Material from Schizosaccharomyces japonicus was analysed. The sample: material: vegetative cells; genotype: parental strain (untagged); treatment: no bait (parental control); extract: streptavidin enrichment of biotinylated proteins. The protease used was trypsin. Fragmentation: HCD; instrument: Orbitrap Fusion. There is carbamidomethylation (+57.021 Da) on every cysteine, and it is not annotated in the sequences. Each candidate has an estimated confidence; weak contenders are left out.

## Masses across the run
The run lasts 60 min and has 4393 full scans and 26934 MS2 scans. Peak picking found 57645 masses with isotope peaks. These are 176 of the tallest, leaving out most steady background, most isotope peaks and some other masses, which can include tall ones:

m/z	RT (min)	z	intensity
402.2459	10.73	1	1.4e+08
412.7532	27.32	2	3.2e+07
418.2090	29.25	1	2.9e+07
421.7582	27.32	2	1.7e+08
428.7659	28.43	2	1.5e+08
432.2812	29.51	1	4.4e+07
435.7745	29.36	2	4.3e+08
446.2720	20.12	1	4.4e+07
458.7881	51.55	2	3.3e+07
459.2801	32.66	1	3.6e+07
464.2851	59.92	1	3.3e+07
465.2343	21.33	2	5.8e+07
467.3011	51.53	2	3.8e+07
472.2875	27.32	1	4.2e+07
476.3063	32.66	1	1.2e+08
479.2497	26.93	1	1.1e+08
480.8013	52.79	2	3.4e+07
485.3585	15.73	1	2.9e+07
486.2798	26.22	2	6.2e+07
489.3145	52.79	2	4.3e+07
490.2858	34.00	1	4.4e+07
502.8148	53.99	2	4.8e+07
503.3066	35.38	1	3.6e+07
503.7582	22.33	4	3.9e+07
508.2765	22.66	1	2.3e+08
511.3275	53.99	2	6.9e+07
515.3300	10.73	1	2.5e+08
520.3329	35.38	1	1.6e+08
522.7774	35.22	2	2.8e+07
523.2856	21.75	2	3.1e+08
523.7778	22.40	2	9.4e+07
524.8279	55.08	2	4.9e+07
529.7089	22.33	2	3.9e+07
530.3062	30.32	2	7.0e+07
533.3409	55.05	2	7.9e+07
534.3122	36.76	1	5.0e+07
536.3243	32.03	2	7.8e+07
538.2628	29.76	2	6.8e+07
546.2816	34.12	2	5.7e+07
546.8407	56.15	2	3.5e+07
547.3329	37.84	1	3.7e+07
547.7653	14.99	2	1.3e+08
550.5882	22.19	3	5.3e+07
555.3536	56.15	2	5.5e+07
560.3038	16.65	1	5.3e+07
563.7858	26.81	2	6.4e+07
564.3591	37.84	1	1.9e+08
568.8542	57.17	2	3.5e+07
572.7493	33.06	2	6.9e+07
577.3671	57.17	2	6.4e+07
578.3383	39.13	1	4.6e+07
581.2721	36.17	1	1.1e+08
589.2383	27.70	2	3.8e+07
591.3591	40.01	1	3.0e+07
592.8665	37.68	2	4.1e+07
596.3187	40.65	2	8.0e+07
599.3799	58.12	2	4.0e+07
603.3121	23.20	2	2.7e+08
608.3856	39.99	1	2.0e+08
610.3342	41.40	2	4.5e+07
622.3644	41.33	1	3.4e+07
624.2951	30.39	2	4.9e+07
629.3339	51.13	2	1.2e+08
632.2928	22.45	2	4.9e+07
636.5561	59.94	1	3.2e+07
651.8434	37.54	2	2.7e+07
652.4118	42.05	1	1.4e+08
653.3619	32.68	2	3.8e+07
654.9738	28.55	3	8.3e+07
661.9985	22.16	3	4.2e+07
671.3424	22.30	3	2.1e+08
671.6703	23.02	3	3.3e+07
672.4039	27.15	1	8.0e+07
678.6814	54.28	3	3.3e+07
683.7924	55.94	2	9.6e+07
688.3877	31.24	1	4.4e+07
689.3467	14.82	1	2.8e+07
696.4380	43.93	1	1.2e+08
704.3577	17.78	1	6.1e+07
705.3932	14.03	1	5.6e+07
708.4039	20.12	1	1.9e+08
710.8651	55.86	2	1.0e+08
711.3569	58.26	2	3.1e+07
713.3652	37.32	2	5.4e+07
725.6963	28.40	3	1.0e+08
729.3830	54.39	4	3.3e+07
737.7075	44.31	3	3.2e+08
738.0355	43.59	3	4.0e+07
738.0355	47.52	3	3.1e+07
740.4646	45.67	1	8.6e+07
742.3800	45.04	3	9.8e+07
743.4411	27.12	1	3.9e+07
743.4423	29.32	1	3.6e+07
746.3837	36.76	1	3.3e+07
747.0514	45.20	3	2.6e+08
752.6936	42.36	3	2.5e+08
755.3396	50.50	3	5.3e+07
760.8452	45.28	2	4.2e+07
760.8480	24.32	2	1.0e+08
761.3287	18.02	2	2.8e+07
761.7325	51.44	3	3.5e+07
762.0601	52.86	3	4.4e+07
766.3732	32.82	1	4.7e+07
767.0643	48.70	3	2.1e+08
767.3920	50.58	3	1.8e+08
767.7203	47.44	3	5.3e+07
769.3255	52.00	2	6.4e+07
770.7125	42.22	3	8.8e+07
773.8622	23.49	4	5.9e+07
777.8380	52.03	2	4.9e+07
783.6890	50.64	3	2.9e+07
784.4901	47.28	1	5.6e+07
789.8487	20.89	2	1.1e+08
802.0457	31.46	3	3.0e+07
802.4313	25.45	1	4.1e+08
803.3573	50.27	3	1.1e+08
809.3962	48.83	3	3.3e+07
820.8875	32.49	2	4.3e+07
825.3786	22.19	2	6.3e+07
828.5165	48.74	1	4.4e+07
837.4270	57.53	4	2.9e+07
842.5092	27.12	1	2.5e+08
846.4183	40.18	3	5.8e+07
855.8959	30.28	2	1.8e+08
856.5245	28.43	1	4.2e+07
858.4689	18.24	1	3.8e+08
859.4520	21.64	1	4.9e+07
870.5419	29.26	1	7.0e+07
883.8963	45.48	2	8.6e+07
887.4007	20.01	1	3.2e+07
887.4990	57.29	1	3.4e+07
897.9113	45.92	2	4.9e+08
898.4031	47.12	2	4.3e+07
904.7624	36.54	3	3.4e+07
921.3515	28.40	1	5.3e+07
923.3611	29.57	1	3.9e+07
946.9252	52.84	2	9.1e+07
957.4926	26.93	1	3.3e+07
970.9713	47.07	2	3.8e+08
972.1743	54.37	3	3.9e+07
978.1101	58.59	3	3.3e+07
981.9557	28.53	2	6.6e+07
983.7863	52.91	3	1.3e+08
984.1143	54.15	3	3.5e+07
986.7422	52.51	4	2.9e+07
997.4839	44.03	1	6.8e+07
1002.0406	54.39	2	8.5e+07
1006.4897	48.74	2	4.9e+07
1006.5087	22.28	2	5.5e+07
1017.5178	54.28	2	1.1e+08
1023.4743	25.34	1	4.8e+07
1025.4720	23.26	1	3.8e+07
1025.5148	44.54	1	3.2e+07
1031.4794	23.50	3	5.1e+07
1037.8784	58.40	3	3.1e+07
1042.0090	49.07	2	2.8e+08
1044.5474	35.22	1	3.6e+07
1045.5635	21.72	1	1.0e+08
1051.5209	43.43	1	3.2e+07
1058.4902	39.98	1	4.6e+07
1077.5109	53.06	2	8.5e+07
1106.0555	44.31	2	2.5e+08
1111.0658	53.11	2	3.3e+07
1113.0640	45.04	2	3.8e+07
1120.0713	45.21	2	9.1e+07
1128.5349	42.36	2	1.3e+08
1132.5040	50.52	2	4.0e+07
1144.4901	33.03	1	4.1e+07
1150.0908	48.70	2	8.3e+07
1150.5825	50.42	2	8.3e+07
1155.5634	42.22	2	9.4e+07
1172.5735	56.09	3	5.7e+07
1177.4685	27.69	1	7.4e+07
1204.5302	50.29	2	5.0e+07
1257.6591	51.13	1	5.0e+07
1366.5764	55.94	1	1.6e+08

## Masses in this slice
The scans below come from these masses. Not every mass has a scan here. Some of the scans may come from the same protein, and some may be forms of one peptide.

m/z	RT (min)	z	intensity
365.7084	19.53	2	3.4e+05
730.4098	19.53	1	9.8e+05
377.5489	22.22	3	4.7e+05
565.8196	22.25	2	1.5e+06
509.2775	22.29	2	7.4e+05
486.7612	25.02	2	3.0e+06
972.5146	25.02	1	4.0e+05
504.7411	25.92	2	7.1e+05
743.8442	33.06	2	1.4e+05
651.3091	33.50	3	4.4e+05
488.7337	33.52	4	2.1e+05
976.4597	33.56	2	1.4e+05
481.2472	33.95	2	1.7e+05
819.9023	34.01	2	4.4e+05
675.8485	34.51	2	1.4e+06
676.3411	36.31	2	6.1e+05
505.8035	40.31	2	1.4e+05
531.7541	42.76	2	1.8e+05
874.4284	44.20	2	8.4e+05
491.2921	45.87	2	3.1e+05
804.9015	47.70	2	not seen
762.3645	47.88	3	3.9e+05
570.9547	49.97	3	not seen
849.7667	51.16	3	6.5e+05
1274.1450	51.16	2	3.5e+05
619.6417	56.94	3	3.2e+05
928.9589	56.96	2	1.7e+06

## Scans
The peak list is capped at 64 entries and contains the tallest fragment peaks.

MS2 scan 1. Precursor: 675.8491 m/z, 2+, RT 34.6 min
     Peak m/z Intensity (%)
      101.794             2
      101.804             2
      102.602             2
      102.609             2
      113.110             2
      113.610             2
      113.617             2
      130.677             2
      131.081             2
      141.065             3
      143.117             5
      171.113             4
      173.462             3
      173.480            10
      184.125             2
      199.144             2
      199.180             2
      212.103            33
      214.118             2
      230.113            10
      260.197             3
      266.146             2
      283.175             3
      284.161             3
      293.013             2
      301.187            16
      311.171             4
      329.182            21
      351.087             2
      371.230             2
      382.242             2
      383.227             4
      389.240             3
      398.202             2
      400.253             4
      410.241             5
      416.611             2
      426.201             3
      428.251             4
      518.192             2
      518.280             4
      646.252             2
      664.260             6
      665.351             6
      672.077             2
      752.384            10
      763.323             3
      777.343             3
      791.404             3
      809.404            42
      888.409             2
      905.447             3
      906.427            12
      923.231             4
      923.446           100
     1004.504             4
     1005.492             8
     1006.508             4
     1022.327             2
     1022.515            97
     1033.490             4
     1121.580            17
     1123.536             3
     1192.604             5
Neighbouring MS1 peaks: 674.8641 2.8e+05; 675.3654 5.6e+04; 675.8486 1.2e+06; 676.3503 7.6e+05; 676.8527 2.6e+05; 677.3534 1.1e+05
Proposed sequence: GTAVVNGSFEEIK
Assignment confidence: 99%
Source protein: thioredoxin-dependent peroxiredoxin (tpx1, B6K010)
Ions assigned: a2 (131.08), b2-18 (141.07), internal AV-28 (143.12), internal AV (171.11), internal VV (199.14), b3-18 (212.10), internal VN (214.12), b3 (230.11), y2 (260.20), a4 (301.19), b4-18 (311.17), b4 (329.18), y3-18 (371.23), y3 (389.24), a5 (400.25), b5-18 (410.24), b5 (428.25), y4 (518.28), y5 (665.35), y6 (752.38), y7 (809.40), y8-17 (906.43), y8 (923.45), y9-18 (1004.50), y9-17 (1005.49), y9 (1022.52), y10 (1121.58)

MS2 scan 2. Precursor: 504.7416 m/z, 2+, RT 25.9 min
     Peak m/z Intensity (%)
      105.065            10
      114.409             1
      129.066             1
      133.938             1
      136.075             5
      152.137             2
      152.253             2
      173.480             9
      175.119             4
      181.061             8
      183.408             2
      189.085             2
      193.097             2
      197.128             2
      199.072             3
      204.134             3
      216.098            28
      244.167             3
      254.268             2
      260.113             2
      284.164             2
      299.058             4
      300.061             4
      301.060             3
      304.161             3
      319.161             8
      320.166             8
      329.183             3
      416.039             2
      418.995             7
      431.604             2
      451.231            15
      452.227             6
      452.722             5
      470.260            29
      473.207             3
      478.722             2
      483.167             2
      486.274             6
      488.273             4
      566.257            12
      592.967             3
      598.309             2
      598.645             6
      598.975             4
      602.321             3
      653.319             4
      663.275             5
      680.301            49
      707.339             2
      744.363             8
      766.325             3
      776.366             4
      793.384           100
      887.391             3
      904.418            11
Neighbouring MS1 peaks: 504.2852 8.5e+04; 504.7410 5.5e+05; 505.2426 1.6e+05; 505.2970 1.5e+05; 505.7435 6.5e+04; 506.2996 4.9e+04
Proposed sequence: SQLNDFER
Assignment confidence: 99%
Source protein: 60S ribosomal protein L14 (rpl14b, B6K1G2)
Ions assigned: y1 (175.12), b2-17 (199.07), b2 (216.10), y2 (304.16), b3 (329.18), y3 (451.23), y4 (566.26), y5-17 (663.28), y5 (680.30), y6 (793.38), y7-17 (904.42)

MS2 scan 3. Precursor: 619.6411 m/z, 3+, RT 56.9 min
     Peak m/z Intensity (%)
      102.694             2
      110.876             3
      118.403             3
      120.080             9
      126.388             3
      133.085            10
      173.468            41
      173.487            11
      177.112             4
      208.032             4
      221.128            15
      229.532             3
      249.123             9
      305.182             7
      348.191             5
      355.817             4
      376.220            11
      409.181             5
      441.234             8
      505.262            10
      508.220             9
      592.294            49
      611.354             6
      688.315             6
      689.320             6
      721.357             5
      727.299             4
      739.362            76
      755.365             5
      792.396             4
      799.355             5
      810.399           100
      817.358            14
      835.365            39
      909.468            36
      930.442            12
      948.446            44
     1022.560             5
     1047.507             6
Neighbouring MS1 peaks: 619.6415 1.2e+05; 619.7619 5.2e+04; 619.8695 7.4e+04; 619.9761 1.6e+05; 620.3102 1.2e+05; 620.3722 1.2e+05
Proposed sequence: TFVCPTEIVAFSEAASK
Assignment confidence: 99%
Source protein: thioredoxin-dependent peroxiredoxin (tpx1, B6K010)
Ions assigned: F immonium (120.08), a2 (221.13), b2 (249.12), y3 (305.18), b3 (348.19), y4 (376.22), internal PTEI (441.23), y5 (505.26), b4 (508.22), y6 (592.29), b6-18 (688.32), y7-18 (721.36), y7 (739.36), y14(2+) (755.37), y8 (810.40), b7-18 (817.36), b7 (835.37), y9 (909.47), b8-18 (930.44), b8 (948.45), y10 (1022.56)

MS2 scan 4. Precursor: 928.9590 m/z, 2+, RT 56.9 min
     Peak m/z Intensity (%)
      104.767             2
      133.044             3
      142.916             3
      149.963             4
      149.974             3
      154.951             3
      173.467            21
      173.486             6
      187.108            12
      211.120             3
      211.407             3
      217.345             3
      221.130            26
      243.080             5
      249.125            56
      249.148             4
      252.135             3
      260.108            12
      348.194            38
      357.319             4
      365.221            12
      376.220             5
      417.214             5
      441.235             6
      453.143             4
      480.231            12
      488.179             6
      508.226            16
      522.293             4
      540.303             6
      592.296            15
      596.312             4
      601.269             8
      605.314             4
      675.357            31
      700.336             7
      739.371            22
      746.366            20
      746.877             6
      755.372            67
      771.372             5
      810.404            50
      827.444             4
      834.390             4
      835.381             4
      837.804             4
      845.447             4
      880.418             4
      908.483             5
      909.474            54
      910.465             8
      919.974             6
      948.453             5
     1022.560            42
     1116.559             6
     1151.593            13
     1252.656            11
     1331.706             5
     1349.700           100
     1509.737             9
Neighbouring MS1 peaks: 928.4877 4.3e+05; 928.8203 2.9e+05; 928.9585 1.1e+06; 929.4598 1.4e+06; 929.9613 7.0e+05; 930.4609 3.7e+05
Same neutral mass as scan 3, in a different charge state and at about the same time. Recurring here: scan 3's b8, y4, y6, y7, y8, y9, y10 and y14(2+).
Proposed sequence: TFVCPTEIVAFSEAASK
Assignment confidence: 99%
Source protein: thioredoxin-dependent peroxiredoxin (tpx1, B6K010)
Ions assigned: C(cam) immonium (133.04), a2 (221.13), b2 (249.13), internal VC (260.11), b3 (348.19), y4 (376.22), internal PTEI (441.24), a4 (480.23), b4 (508.23), internal PTEIV (540.30), y6 (592.30), y13(2+) (675.36), y7 (739.37), y14-18(2+) (746.37), y14(2+) (755.37), y8 (810.40), y9 (909.47), b8 (948.45), y10 (1022.56), y11 (1151.59), y12 (1252.66), y13-18 (1331.71), y13 (1349.70), y14 (1509.74)

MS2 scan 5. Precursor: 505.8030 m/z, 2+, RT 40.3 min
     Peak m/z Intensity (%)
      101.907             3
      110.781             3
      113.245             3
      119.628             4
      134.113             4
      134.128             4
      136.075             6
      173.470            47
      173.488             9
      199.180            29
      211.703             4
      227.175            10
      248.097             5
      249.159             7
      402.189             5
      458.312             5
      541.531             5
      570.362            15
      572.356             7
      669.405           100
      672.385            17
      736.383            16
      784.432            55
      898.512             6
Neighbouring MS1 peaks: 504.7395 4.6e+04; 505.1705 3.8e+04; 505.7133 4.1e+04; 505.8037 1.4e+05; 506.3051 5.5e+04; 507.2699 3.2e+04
Proposed sequence: LIDPNGILR
Assignment confidence: 99%
Source protein: thioredoxin-dependent peroxiredoxin (tpx1, B6K010)
Ions assigned: a2 (199.18), b2 (227.18), y4 (458.31), y5 (572.36), y6 (669.41), y7 (784.43)

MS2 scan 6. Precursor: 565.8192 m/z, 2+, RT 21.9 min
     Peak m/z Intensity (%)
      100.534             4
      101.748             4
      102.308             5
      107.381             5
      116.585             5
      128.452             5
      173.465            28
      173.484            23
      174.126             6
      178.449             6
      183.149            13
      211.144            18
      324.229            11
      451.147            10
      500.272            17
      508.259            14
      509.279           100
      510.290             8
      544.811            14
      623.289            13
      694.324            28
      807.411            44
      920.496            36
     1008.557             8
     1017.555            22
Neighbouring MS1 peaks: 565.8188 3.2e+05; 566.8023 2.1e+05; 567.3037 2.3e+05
Proposed sequence: IPLLADHSHK
Assignment confidence: 99%
Source protein: thioredoxin-dependent peroxiredoxin (tpx1, B6K010)
Ions assigned: a2 (183.15), b2 (211.14), b3 (324.23), y9-18(2+) (500.27), y4 (508.26), y9(2+) (509.28), internal PLLAD (510.29), y5 (623.29), y6 (694.32), y7 (807.41), y8 (920.50), y9 (1017.56)

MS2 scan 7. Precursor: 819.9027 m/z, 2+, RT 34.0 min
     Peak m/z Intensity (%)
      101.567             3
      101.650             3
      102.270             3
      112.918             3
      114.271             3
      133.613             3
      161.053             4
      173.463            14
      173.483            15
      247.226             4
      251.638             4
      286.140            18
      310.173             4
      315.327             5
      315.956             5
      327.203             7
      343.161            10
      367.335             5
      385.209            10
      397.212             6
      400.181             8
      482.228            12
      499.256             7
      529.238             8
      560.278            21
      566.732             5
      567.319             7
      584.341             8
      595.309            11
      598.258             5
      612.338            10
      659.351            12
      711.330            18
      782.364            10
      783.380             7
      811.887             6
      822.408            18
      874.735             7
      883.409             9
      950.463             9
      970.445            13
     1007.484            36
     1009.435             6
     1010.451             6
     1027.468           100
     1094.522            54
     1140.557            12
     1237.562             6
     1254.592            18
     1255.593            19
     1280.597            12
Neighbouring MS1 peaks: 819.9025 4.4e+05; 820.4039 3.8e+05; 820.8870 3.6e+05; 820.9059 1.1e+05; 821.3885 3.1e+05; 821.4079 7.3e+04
Proposed sequence: GDIVNIGSTAGQESYK
Assignment confidence: 99%
Source protein: Short chain dehydrogenase (SJAG_04027, B6K5Q2)
Ions assigned: b3 (286.14), y2 (310.17), internal IVN (327.20), b4 (385.21), y3 (397.21), b5-17 (482.23), b5 (499.26), a6 (584.34), b6-17 (595.31), b6 (612.34), y6 (711.33), y7 (782.36), y8 (883.41), y9 (970.45), y10-17 (1010.45), y10 (1027.47), y11 (1140.56), y12-17 (1237.56), y12 (1254.59), y12+i (1255.59)

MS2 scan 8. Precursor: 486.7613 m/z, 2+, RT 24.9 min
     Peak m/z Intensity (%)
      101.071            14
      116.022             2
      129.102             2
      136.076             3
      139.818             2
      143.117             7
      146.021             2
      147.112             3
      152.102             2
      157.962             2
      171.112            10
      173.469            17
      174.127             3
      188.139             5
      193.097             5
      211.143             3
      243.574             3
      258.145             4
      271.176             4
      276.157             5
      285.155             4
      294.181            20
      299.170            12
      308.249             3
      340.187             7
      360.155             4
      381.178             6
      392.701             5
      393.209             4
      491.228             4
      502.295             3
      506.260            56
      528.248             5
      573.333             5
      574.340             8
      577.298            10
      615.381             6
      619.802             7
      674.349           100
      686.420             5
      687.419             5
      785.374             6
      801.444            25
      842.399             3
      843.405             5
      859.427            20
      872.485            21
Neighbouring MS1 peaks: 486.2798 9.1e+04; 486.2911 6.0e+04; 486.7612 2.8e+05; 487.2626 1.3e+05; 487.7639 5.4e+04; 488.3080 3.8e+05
Proposed sequence: IGQPAPDFK
Assignment confidence: 99%
Source protein: thioredoxin-dependent peroxiredoxin (tpx1, B6K010)
Ions assigned: Q immonium (101.07), y1-18 (129.10), a2 (143.12), y1 (147.11), b2 (171.11), a3 (271.18), y2 (294.18), b3 (299.17), internal PDF (360.16), internal PAPD (381.18), y7-18(2+) (392.70), y4 (506.26), internal PAPDF (528.25), y5 (577.30), y6 (674.35), y7-17 (785.37), y8-17 (842.40), y8 (859.43)

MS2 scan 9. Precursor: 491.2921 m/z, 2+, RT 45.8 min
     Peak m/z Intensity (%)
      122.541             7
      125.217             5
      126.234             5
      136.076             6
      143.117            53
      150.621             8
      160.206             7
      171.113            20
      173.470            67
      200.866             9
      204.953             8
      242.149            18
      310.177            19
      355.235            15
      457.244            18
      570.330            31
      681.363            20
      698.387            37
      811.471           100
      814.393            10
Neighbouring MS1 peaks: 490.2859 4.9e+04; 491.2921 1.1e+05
Proposed sequence: AVLQIFYK
Assignment confidence: 99%
Source protein: Short chain dehydrogenase (SJAG_04027, B6K5Q2)
Ions assigned: Y immonium (136.08), a2 (143.12), b2 (171.11), internal LQ (242.15), y2 (310.18), internal LQI (355.24), y3 (457.24), y4 (570.33), y5-17 (681.36), y5 (698.39), y6 (811.47)

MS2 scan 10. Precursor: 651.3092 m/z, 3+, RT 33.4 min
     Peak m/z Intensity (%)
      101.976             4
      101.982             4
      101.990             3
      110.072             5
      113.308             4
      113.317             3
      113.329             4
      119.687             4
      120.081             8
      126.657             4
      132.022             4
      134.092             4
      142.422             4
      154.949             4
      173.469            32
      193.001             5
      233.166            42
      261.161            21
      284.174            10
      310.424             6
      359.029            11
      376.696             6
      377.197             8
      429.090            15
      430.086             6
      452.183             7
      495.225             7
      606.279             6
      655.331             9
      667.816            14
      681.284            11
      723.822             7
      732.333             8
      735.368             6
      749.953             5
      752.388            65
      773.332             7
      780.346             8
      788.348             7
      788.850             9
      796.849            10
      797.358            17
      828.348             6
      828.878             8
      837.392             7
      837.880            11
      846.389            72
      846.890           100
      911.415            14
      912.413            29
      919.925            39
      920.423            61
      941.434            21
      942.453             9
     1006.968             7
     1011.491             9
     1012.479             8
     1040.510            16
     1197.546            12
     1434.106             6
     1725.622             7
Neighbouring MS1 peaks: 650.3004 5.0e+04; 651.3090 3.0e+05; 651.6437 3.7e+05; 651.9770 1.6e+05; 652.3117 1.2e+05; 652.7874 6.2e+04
Proposed sequence: IFVEEHGEVCPANWHK
Assignment confidence: 99%
Source protein: thioredoxin-dependent peroxiredoxin (tpx1, B6K010)
Ions assigned: H immonium (110.07), F immonium (120.08), a2 (233.17), b2 (261.16), y2 (284.17), y6(2+) (376.70), internal VEEH (495.23), internal PANWH (606.28), y5 (655.33), y11(2+) (667.82), y12-17(2+) (723.82), y12(2+) (732.33), y6-17 (735.37), y6 (752.39), y13-17(2+) (788.35), y13-17(2+)+i (788.85), y13(2+) (796.85), y13(2+)+i (797.36), y14-18(2+) (837.39), y14-17(2+) (837.88), y14(2+) (846.39), y14(2+)+i (846.89), y15-17(2+) (911.42), y7 (912.41), y15(2+) (919.93), y15(2+)+i (920.42), b8 (941.43), y8 (1011.49), b9 (1040.51), y10 (1197.55)

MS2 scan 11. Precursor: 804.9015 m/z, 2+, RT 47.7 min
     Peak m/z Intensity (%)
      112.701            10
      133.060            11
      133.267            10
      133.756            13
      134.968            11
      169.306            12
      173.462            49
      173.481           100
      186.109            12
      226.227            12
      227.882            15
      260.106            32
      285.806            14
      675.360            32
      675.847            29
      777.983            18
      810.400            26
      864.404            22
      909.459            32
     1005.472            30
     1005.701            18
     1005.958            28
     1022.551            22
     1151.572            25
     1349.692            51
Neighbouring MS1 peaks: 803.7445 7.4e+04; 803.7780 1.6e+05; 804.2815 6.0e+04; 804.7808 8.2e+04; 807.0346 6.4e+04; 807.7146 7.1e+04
Against scan 3, this peptide measures about 248.11 Da lighter. Recurring here: scan 3's y8, y9 and y10. Moved by the same mass: scan 3's b4 to 260.11 (b2 here).
Proposed sequence: VCPTEIVAFSEAASK
Assignment confidence: 90%
Source protein: thioredoxin-dependent peroxiredoxin (tpx1, B6K010)
Ions assigned: b2 (260.11), y13(2+) (675.36), y8 (810.40), y9 (909.46), y10 (1022.55), y11 (1151.57), y13 (1349.69)

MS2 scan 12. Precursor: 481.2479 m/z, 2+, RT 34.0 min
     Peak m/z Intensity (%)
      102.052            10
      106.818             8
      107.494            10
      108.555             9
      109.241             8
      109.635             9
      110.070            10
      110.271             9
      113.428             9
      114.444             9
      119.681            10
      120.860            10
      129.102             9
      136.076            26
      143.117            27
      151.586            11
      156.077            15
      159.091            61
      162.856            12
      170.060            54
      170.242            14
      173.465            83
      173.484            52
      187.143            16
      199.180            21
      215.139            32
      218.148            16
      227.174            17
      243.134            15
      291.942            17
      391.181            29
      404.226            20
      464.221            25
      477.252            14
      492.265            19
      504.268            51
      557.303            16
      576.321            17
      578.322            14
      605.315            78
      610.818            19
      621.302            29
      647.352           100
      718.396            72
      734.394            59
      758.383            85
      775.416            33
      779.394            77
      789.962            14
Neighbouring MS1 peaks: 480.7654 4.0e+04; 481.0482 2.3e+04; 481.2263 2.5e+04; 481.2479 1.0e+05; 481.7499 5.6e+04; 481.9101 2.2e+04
Proposed sequence: WQATAWAK
Assignment confidence: 85%
Lower-ranked matches: anything else 15%
Source protein: 60S ribosomal protein L14 (rpl14b, B6K1G2)
Ions assigned: y1-18 (129.10), W immonium (159.09), y2 (218.15), y3 (404.23), y5 (576.32), y6 (647.35), y7-17 (758.38), y7 (775.42)
Looks chimeric with: ELLTLDEK [z=2] - b2 (243.13), y3 (391.18), y4 (504.27), y5 (605.32), y6 (718.40)

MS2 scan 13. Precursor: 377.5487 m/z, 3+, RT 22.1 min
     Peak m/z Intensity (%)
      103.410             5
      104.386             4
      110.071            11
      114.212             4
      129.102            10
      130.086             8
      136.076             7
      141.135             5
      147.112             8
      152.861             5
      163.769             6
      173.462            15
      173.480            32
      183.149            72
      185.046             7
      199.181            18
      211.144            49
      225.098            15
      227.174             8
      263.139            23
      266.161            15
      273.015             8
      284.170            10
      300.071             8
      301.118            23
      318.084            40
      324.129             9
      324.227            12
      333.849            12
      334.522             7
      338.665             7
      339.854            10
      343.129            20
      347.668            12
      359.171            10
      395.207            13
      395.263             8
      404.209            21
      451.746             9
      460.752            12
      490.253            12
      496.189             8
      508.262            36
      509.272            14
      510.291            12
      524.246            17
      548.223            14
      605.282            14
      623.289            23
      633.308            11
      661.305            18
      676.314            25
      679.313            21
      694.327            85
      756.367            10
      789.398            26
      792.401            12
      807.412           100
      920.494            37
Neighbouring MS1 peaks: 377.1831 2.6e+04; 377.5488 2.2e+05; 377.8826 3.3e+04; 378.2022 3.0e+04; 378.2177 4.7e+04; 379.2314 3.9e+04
Same neutral mass as scan 6, at another charge and at about the same time. Recurring here: that scan's b2, b3, y4, y5, y6, y7, y8 and y9(2+).
Proposed sequence: IPLLADHSHK
Assignment confidence: 99%
Source protein: thioredoxin-dependent peroxiredoxin (tpx1, B6K010)
Ions assigned: H immonium (110.07), y1-18 (129.10), y1-17 (130.09), y1 (147.11), a2 (183.15), internal LL-28 (199.18), b2 (211.14), internal HS (225.10), internal LL (227.17), y2-18 (266.16), y2 (284.17), internal ADH (324.13), b3 (324.23), y6-18(2+) (338.67), y9(3+) (339.85), y6(2+) (347.67), y7-18(2+) (395.21), internal PLLA (395.26), y7(2+) (404.21), y8-18(2+) (451.75), y8(2+) (460.75), y4-18 (490.25), y4 (508.26), y9(2+) (509.27), internal PLLAD (510.29), y5-18 (605.28), y5 (623.29), y6-18 (676.31), y6 (694.33), y7-18 (789.40), y7 (807.41), y8 (920.49)

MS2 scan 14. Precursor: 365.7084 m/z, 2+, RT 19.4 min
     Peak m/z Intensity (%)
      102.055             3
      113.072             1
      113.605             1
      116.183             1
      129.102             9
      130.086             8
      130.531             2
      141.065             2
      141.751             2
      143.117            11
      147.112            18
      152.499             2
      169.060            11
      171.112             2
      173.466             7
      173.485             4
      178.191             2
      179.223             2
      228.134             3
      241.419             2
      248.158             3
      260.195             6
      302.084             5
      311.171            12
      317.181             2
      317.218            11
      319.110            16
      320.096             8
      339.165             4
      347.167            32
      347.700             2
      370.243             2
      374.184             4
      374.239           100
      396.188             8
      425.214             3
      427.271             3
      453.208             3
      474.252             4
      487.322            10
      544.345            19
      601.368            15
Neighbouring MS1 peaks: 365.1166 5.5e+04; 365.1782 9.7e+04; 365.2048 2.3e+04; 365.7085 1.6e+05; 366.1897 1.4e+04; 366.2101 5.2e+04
Proposed sequence: EGGLGGIK
Assignment confidence: 99%
Source protein: thioredoxin-dependent peroxiredoxin (tpx1, B6K010)
Ions assigned: a1 (102.06), y1-18 (129.10), y1-17 (130.09), internal GL-28 (143.12), y1 (147.11), b2-18 (169.06), internal GL (171.11), internal GGL (228.13), y2 (260.20), y3 (317.22), b4-18 (339.17), y4 (374.24), b5-18 (396.19), b6-18 (453.21), y5 (487.32), y6 (544.35), y7 (601.37)

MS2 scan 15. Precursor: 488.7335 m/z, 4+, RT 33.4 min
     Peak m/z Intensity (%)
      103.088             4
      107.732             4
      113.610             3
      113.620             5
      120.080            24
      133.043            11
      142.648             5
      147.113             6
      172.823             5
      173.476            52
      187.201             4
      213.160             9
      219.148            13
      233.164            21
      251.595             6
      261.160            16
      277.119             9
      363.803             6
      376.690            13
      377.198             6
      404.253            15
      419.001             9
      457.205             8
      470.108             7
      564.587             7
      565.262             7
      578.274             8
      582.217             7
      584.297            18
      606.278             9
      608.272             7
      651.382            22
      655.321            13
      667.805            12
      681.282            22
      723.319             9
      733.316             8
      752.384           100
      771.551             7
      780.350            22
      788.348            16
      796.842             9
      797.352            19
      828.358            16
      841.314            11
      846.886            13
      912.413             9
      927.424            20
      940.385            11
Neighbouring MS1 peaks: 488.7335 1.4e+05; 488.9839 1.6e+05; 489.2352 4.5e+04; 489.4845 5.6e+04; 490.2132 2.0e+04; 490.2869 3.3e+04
The same neutral mass as scan 10, at another charge and at about the same time. Recurring here: scan 10's b2, y5, y6, y6(2+), y7, y11(2+) and y13(2+).
Proposed sequence: IFVEEHGEVCPANWHK
Assignment confidence: 99%
Source protein: thioredoxin-dependent peroxiredoxin (tpx1, B6K010)
Ions assigned: F immonium (120.08), C(cam) immonium (133.04), y1 (147.11), a2 (233.16), b2 (261.16), y6(2+) (376.69), y14(3+) (564.59), y4 (584.30), internal PANWH (606.28), y5 (655.32), y11(2+) (667.81), y12-18(2+) (723.32), b13-17(2+) (733.32), y6 (752.38), y13-17(2+) (788.35), y13(2+) (796.84), y7 (912.41)

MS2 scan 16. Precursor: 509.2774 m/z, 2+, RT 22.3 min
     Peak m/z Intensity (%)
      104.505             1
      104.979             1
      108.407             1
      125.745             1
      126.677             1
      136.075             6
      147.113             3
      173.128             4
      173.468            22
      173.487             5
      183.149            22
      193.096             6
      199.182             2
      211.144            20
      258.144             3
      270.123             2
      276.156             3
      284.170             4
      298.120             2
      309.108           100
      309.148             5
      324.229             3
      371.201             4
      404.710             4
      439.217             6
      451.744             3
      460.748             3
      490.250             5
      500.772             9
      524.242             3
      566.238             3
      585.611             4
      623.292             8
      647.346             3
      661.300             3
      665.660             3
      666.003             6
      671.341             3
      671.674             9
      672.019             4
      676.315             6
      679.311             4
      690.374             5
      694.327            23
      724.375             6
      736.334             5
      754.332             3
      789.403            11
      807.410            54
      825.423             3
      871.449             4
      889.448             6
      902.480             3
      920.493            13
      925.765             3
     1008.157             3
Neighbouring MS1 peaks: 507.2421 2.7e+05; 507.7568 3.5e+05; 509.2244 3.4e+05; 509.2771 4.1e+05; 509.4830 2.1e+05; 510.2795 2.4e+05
Against scan 6, this peptide measures about 113.08 Da lighter. Recurring here: that scan's y5, y6, y7 and y8. Moved by the same mass: that scan's b3 to 211.14 (b2 here).
Proposed sequence: PLLADHSHK
Assignment confidence: 99%
Source protein: thioredoxin-dependent peroxiredoxin (tpx1, B6K010)
Ions assigned: y1 (147.11), a2 (183.15), b2 (211.14), y2 (284.17), b3 (324.23), y3 (371.20), y8-18(2+) (451.74), y8(2+) (460.75), y4-18 (490.25), prec-17(2+) (500.77), y5 (623.29), b6 (647.35), y6-18 (676.32), y6 (694.33), y7-18 (789.40), y7 (807.41), b8 (871.45), y8-18 (902.48), y8 (920.49)

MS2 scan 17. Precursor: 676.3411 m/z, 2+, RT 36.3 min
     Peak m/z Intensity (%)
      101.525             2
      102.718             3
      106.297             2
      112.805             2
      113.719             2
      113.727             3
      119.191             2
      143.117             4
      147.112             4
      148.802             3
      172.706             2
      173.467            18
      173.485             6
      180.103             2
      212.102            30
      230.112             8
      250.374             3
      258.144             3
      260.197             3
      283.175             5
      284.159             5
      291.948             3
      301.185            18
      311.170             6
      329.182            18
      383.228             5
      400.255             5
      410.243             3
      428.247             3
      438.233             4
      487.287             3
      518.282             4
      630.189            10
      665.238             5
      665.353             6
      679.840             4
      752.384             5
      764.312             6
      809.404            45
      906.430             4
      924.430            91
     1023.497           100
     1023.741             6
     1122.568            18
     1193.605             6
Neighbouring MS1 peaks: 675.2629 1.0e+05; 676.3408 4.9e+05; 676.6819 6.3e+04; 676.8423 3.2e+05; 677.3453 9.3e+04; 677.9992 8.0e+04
Against scan 1, the neutral mass is about 0.98 Da heavier. The peaks in common include that scan's b3, b4, b5, y2, y4, y5, y6 and y7. Moved by the same mass: that scan's y8 to 924.43, y9 to 1023.50, y10 to 1122.57.
Proposed sequence: GTAVVN(deam)GSFEEIK
Assignment confidence: 99%
Source protein: thioredoxin-dependent peroxiredoxin (tpx1, B6K010)
Ions assigned: y1 (147.11), b3-18 (212.10), b3 (230.11), y2 (260.20), a4 (301.19), b4-18 (311.17), b4 (329.18), a5 (400.26), b5-18 (410.24), b5 (428.25), y4 (518.28), y5 (665.35), y6 (752.38), y7 (809.40), y8 (924.43), y9 (1023.50), y10 (1122.57), y11 (1193.61)

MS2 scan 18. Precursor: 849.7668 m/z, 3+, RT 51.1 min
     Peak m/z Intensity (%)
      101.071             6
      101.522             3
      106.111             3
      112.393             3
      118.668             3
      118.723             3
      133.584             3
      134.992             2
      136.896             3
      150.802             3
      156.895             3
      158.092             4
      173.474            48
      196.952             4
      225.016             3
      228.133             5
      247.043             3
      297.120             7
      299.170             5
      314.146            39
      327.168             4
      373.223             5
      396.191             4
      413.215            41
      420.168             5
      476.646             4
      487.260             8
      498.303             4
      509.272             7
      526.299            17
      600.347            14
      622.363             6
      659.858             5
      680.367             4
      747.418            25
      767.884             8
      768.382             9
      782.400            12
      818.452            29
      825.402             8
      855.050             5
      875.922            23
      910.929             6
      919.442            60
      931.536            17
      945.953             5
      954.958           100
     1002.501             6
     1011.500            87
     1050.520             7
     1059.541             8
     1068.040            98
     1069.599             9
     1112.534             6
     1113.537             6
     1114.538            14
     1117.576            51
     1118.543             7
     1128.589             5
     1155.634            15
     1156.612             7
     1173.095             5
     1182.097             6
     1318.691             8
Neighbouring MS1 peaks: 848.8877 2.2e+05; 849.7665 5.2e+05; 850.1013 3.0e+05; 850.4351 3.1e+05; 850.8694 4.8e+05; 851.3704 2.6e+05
Proposed sequence: NAQVILASTDSEYSHLAFINTPR
Assignment confidence: 99%
Source protein: thioredoxin-dependent peroxiredoxin (tpx1, B6K010)
Ions assigned: Q immonium (101.07), a2 (158.09), internal QV (228.13), b3-17 (297.12), internal AQV (299.17), b3 (314.15), y3 (373.22), b4-17 (396.19), b4 (413.22), y4 (487.26), a5 (498.30), b5-17 (509.27), b5 (526.30), y5 (600.35), b6-17 (622.36), y11(2+) (659.86), y6 (747.42), y13(2+) (767.88), y13(2+)+i (768.38), y7 (818.45), y14(2+) (825.40), y15(2+) (875.92), y16-17(2+) (910.93), y16(2+) (919.44), y8 (931.54), y17-18(2+) (945.95), y17(2+) (954.96), y18-18(2+) (1002.50), y18(2+) (1011.50), y19-17(2+) (1059.54), y19(2+) (1068.04), y20(2+) (1117.58), y10 (1155.63), y21-17(2+) (1173.10), y11 (1318.69)

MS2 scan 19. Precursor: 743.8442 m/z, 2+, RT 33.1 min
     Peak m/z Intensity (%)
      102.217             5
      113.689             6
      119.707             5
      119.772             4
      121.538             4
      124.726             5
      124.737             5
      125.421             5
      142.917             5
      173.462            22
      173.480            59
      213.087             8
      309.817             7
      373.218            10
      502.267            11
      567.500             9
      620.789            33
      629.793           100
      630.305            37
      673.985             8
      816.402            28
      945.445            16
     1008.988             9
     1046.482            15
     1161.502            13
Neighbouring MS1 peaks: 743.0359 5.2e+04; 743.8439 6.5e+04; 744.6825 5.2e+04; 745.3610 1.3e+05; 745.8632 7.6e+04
Proposed sequence: LDPDTEWQEPTR
Assignment confidence: 99%
Source protein: Svf1 family protein Svf1 (svf1, B6K4X6)
Ions assigned: internal DP (213.09), y3 (373.22), y4 (502.27), y10-18(2+) (620.79), y10(2+) (629.79), y6 (816.40), y7 (945.45), y8 (1046.48), y9 (1161.50)

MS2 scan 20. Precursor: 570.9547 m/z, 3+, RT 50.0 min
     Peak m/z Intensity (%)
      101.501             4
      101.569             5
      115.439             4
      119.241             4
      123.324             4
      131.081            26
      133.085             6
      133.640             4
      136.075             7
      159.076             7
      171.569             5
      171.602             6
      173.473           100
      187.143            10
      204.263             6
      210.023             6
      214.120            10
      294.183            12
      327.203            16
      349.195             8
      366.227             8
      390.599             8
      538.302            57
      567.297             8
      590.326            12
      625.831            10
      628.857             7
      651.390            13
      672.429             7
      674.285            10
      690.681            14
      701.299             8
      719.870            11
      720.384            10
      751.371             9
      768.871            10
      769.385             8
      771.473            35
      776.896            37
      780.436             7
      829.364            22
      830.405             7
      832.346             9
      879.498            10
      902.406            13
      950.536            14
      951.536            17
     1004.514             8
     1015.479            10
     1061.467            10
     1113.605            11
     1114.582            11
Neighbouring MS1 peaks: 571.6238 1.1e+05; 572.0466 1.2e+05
Proposed sequence: SANSTHYAVEIPFFK
Assignment confidence: 99%
Source protein: CS domain-containing protein (wos2, B6K518)
Ions assigned: a2 (131.08), Y immonium (136.08), b2 (159.08), y2 (294.18), y4 (538.30), y10(2+) (625.83), y5 (651.39), y12(2+) (719.87), y13(2+) (776.90), y6 (780.44), b8 (832.35), y7 (879.50), y8 (950.54), y9 (1113.61)

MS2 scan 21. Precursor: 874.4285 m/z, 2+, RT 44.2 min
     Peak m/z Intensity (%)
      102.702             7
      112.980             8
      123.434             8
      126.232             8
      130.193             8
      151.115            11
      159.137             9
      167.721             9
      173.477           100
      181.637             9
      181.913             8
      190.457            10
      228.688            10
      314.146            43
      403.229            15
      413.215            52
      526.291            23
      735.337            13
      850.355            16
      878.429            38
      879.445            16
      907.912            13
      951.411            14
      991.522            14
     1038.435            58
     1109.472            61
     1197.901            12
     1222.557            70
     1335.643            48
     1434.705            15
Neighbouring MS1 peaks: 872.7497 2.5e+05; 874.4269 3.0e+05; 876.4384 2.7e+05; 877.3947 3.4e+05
Compared with scan 18, this peptide measures about 799.44 Da lighter. The peaks in common include that scan's b3, b4 and b5.
Proposed sequence: NAQVILASTDSEYSHL
Assignment confidence: 99%
Source protein: thioredoxin-dependent peroxiredoxin (tpx1, B6K010)
Ions assigned: b3 (314.15), b4 (413.22), b5 (526.29), y6 (735.34), y7 (850.36), y8 (951.41), y9 (1038.44), y10 (1109.47), y11 (1222.56), y12 (1335.64), y13 (1434.71)

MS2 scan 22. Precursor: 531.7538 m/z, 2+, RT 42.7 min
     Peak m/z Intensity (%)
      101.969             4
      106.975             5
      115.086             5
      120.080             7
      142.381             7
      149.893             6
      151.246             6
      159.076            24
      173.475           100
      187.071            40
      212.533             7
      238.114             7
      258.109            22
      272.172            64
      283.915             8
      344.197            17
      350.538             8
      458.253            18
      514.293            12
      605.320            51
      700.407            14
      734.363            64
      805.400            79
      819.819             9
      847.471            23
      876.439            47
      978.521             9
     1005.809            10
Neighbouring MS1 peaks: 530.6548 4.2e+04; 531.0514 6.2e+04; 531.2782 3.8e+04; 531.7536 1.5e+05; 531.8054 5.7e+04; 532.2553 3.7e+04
Proposed sequence: DAAAEFWPR
Assignment confidence: 99%
Source protein: CS domain-containing protein (wos2, B6K518)
Ions assigned: F immonium (120.08), a2 (159.08), b2 (187.07), b3 (258.11), y2 (272.17), y3 (458.25), y4 (605.32), y5 (734.36), y6 (805.40), y7 (876.44)

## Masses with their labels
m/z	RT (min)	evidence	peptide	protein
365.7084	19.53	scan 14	EGGLGGIK	tpx1
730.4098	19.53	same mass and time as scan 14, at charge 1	EGGLGGIK	tpx1
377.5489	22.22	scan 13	IPLLADHSHK	tpx1
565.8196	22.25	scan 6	IPLLADHSHK	tpx1
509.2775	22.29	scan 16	PLLADHSHK	tpx1
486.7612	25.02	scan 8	IGQPAPDFK	tpx1
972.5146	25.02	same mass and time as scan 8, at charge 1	IGQPAPDFK	tpx1
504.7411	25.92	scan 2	SQLNDFER	rpl14b
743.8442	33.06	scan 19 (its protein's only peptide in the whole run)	LDPDTEWQEPTR	svf1 (rests on one peptide)
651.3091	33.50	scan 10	IFVEEHGEVCPANWHK	tpx1
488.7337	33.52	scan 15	IFVEEHGEVCPANWHK	tpx1
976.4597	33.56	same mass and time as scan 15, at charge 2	IFVEEHGEVCPANWHK	tpx1
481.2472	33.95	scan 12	WQATAWAK	rpl14b
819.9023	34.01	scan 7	GDIVNIGSTAGQESYK	Short chain dehydrogenase (B6K5Q2)
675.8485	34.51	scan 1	GTAVVNGSFEEIK	tpx1
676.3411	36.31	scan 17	GTAVVN(deam)GSFEEIK	tpx1
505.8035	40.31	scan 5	LIDPNGILR	tpx1
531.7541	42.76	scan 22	DAAAEFWPR	wos2
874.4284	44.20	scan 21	NAQVILASTDSEYSHL	tpx1
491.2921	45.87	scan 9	AVLQIFYK	Short chain dehydrogenase (B6K5Q2)
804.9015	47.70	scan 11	VCPTEIVAFSEAASK	tpx1
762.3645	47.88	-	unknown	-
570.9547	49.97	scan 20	SANSTHYAVEIPFFK	wos2
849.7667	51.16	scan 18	NAQVILASTDSEYSHLAFINTPR	tpx1
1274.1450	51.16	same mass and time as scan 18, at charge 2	NAQVILASTDSEYSHLAFINTPR	tpx1
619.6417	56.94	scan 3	TFVCPTEIVAFSEAASK	tpx1
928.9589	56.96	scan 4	TFVCPTEIVAFSEAASK	tpx1

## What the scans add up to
- Scans 1, 3, 4, 5, 6, 8, 10, 11, 13, 14, 15, 16, 17, 18 and 21: 11 peptides of thioredoxin-dependent peroxiredoxin (tpx1, B6K010). These scans cover residues 5-26, 45-61, 66-88, 90-107, 128-136 and 160-175 of its 192 residues.
- Scans 2 and 12: 2 peptides of 60S ribosomal protein L14 (rpl14b, B6K1G2). These scans cover residues 84-91 and 100-107 of its 128 residues.
- Scans 7 and 9: 2 peptides of Short chain dehydrogenase (SJAG_04027, B6K5Q2). These scans cover residues 128-135 and 140-155 of its 261 residues.
- Scans 20 and 22: 2 peptides of CS domain-containing protein (wos2, B6K518). These scans cover residues 52-66 and 90-98 of its 172 residues.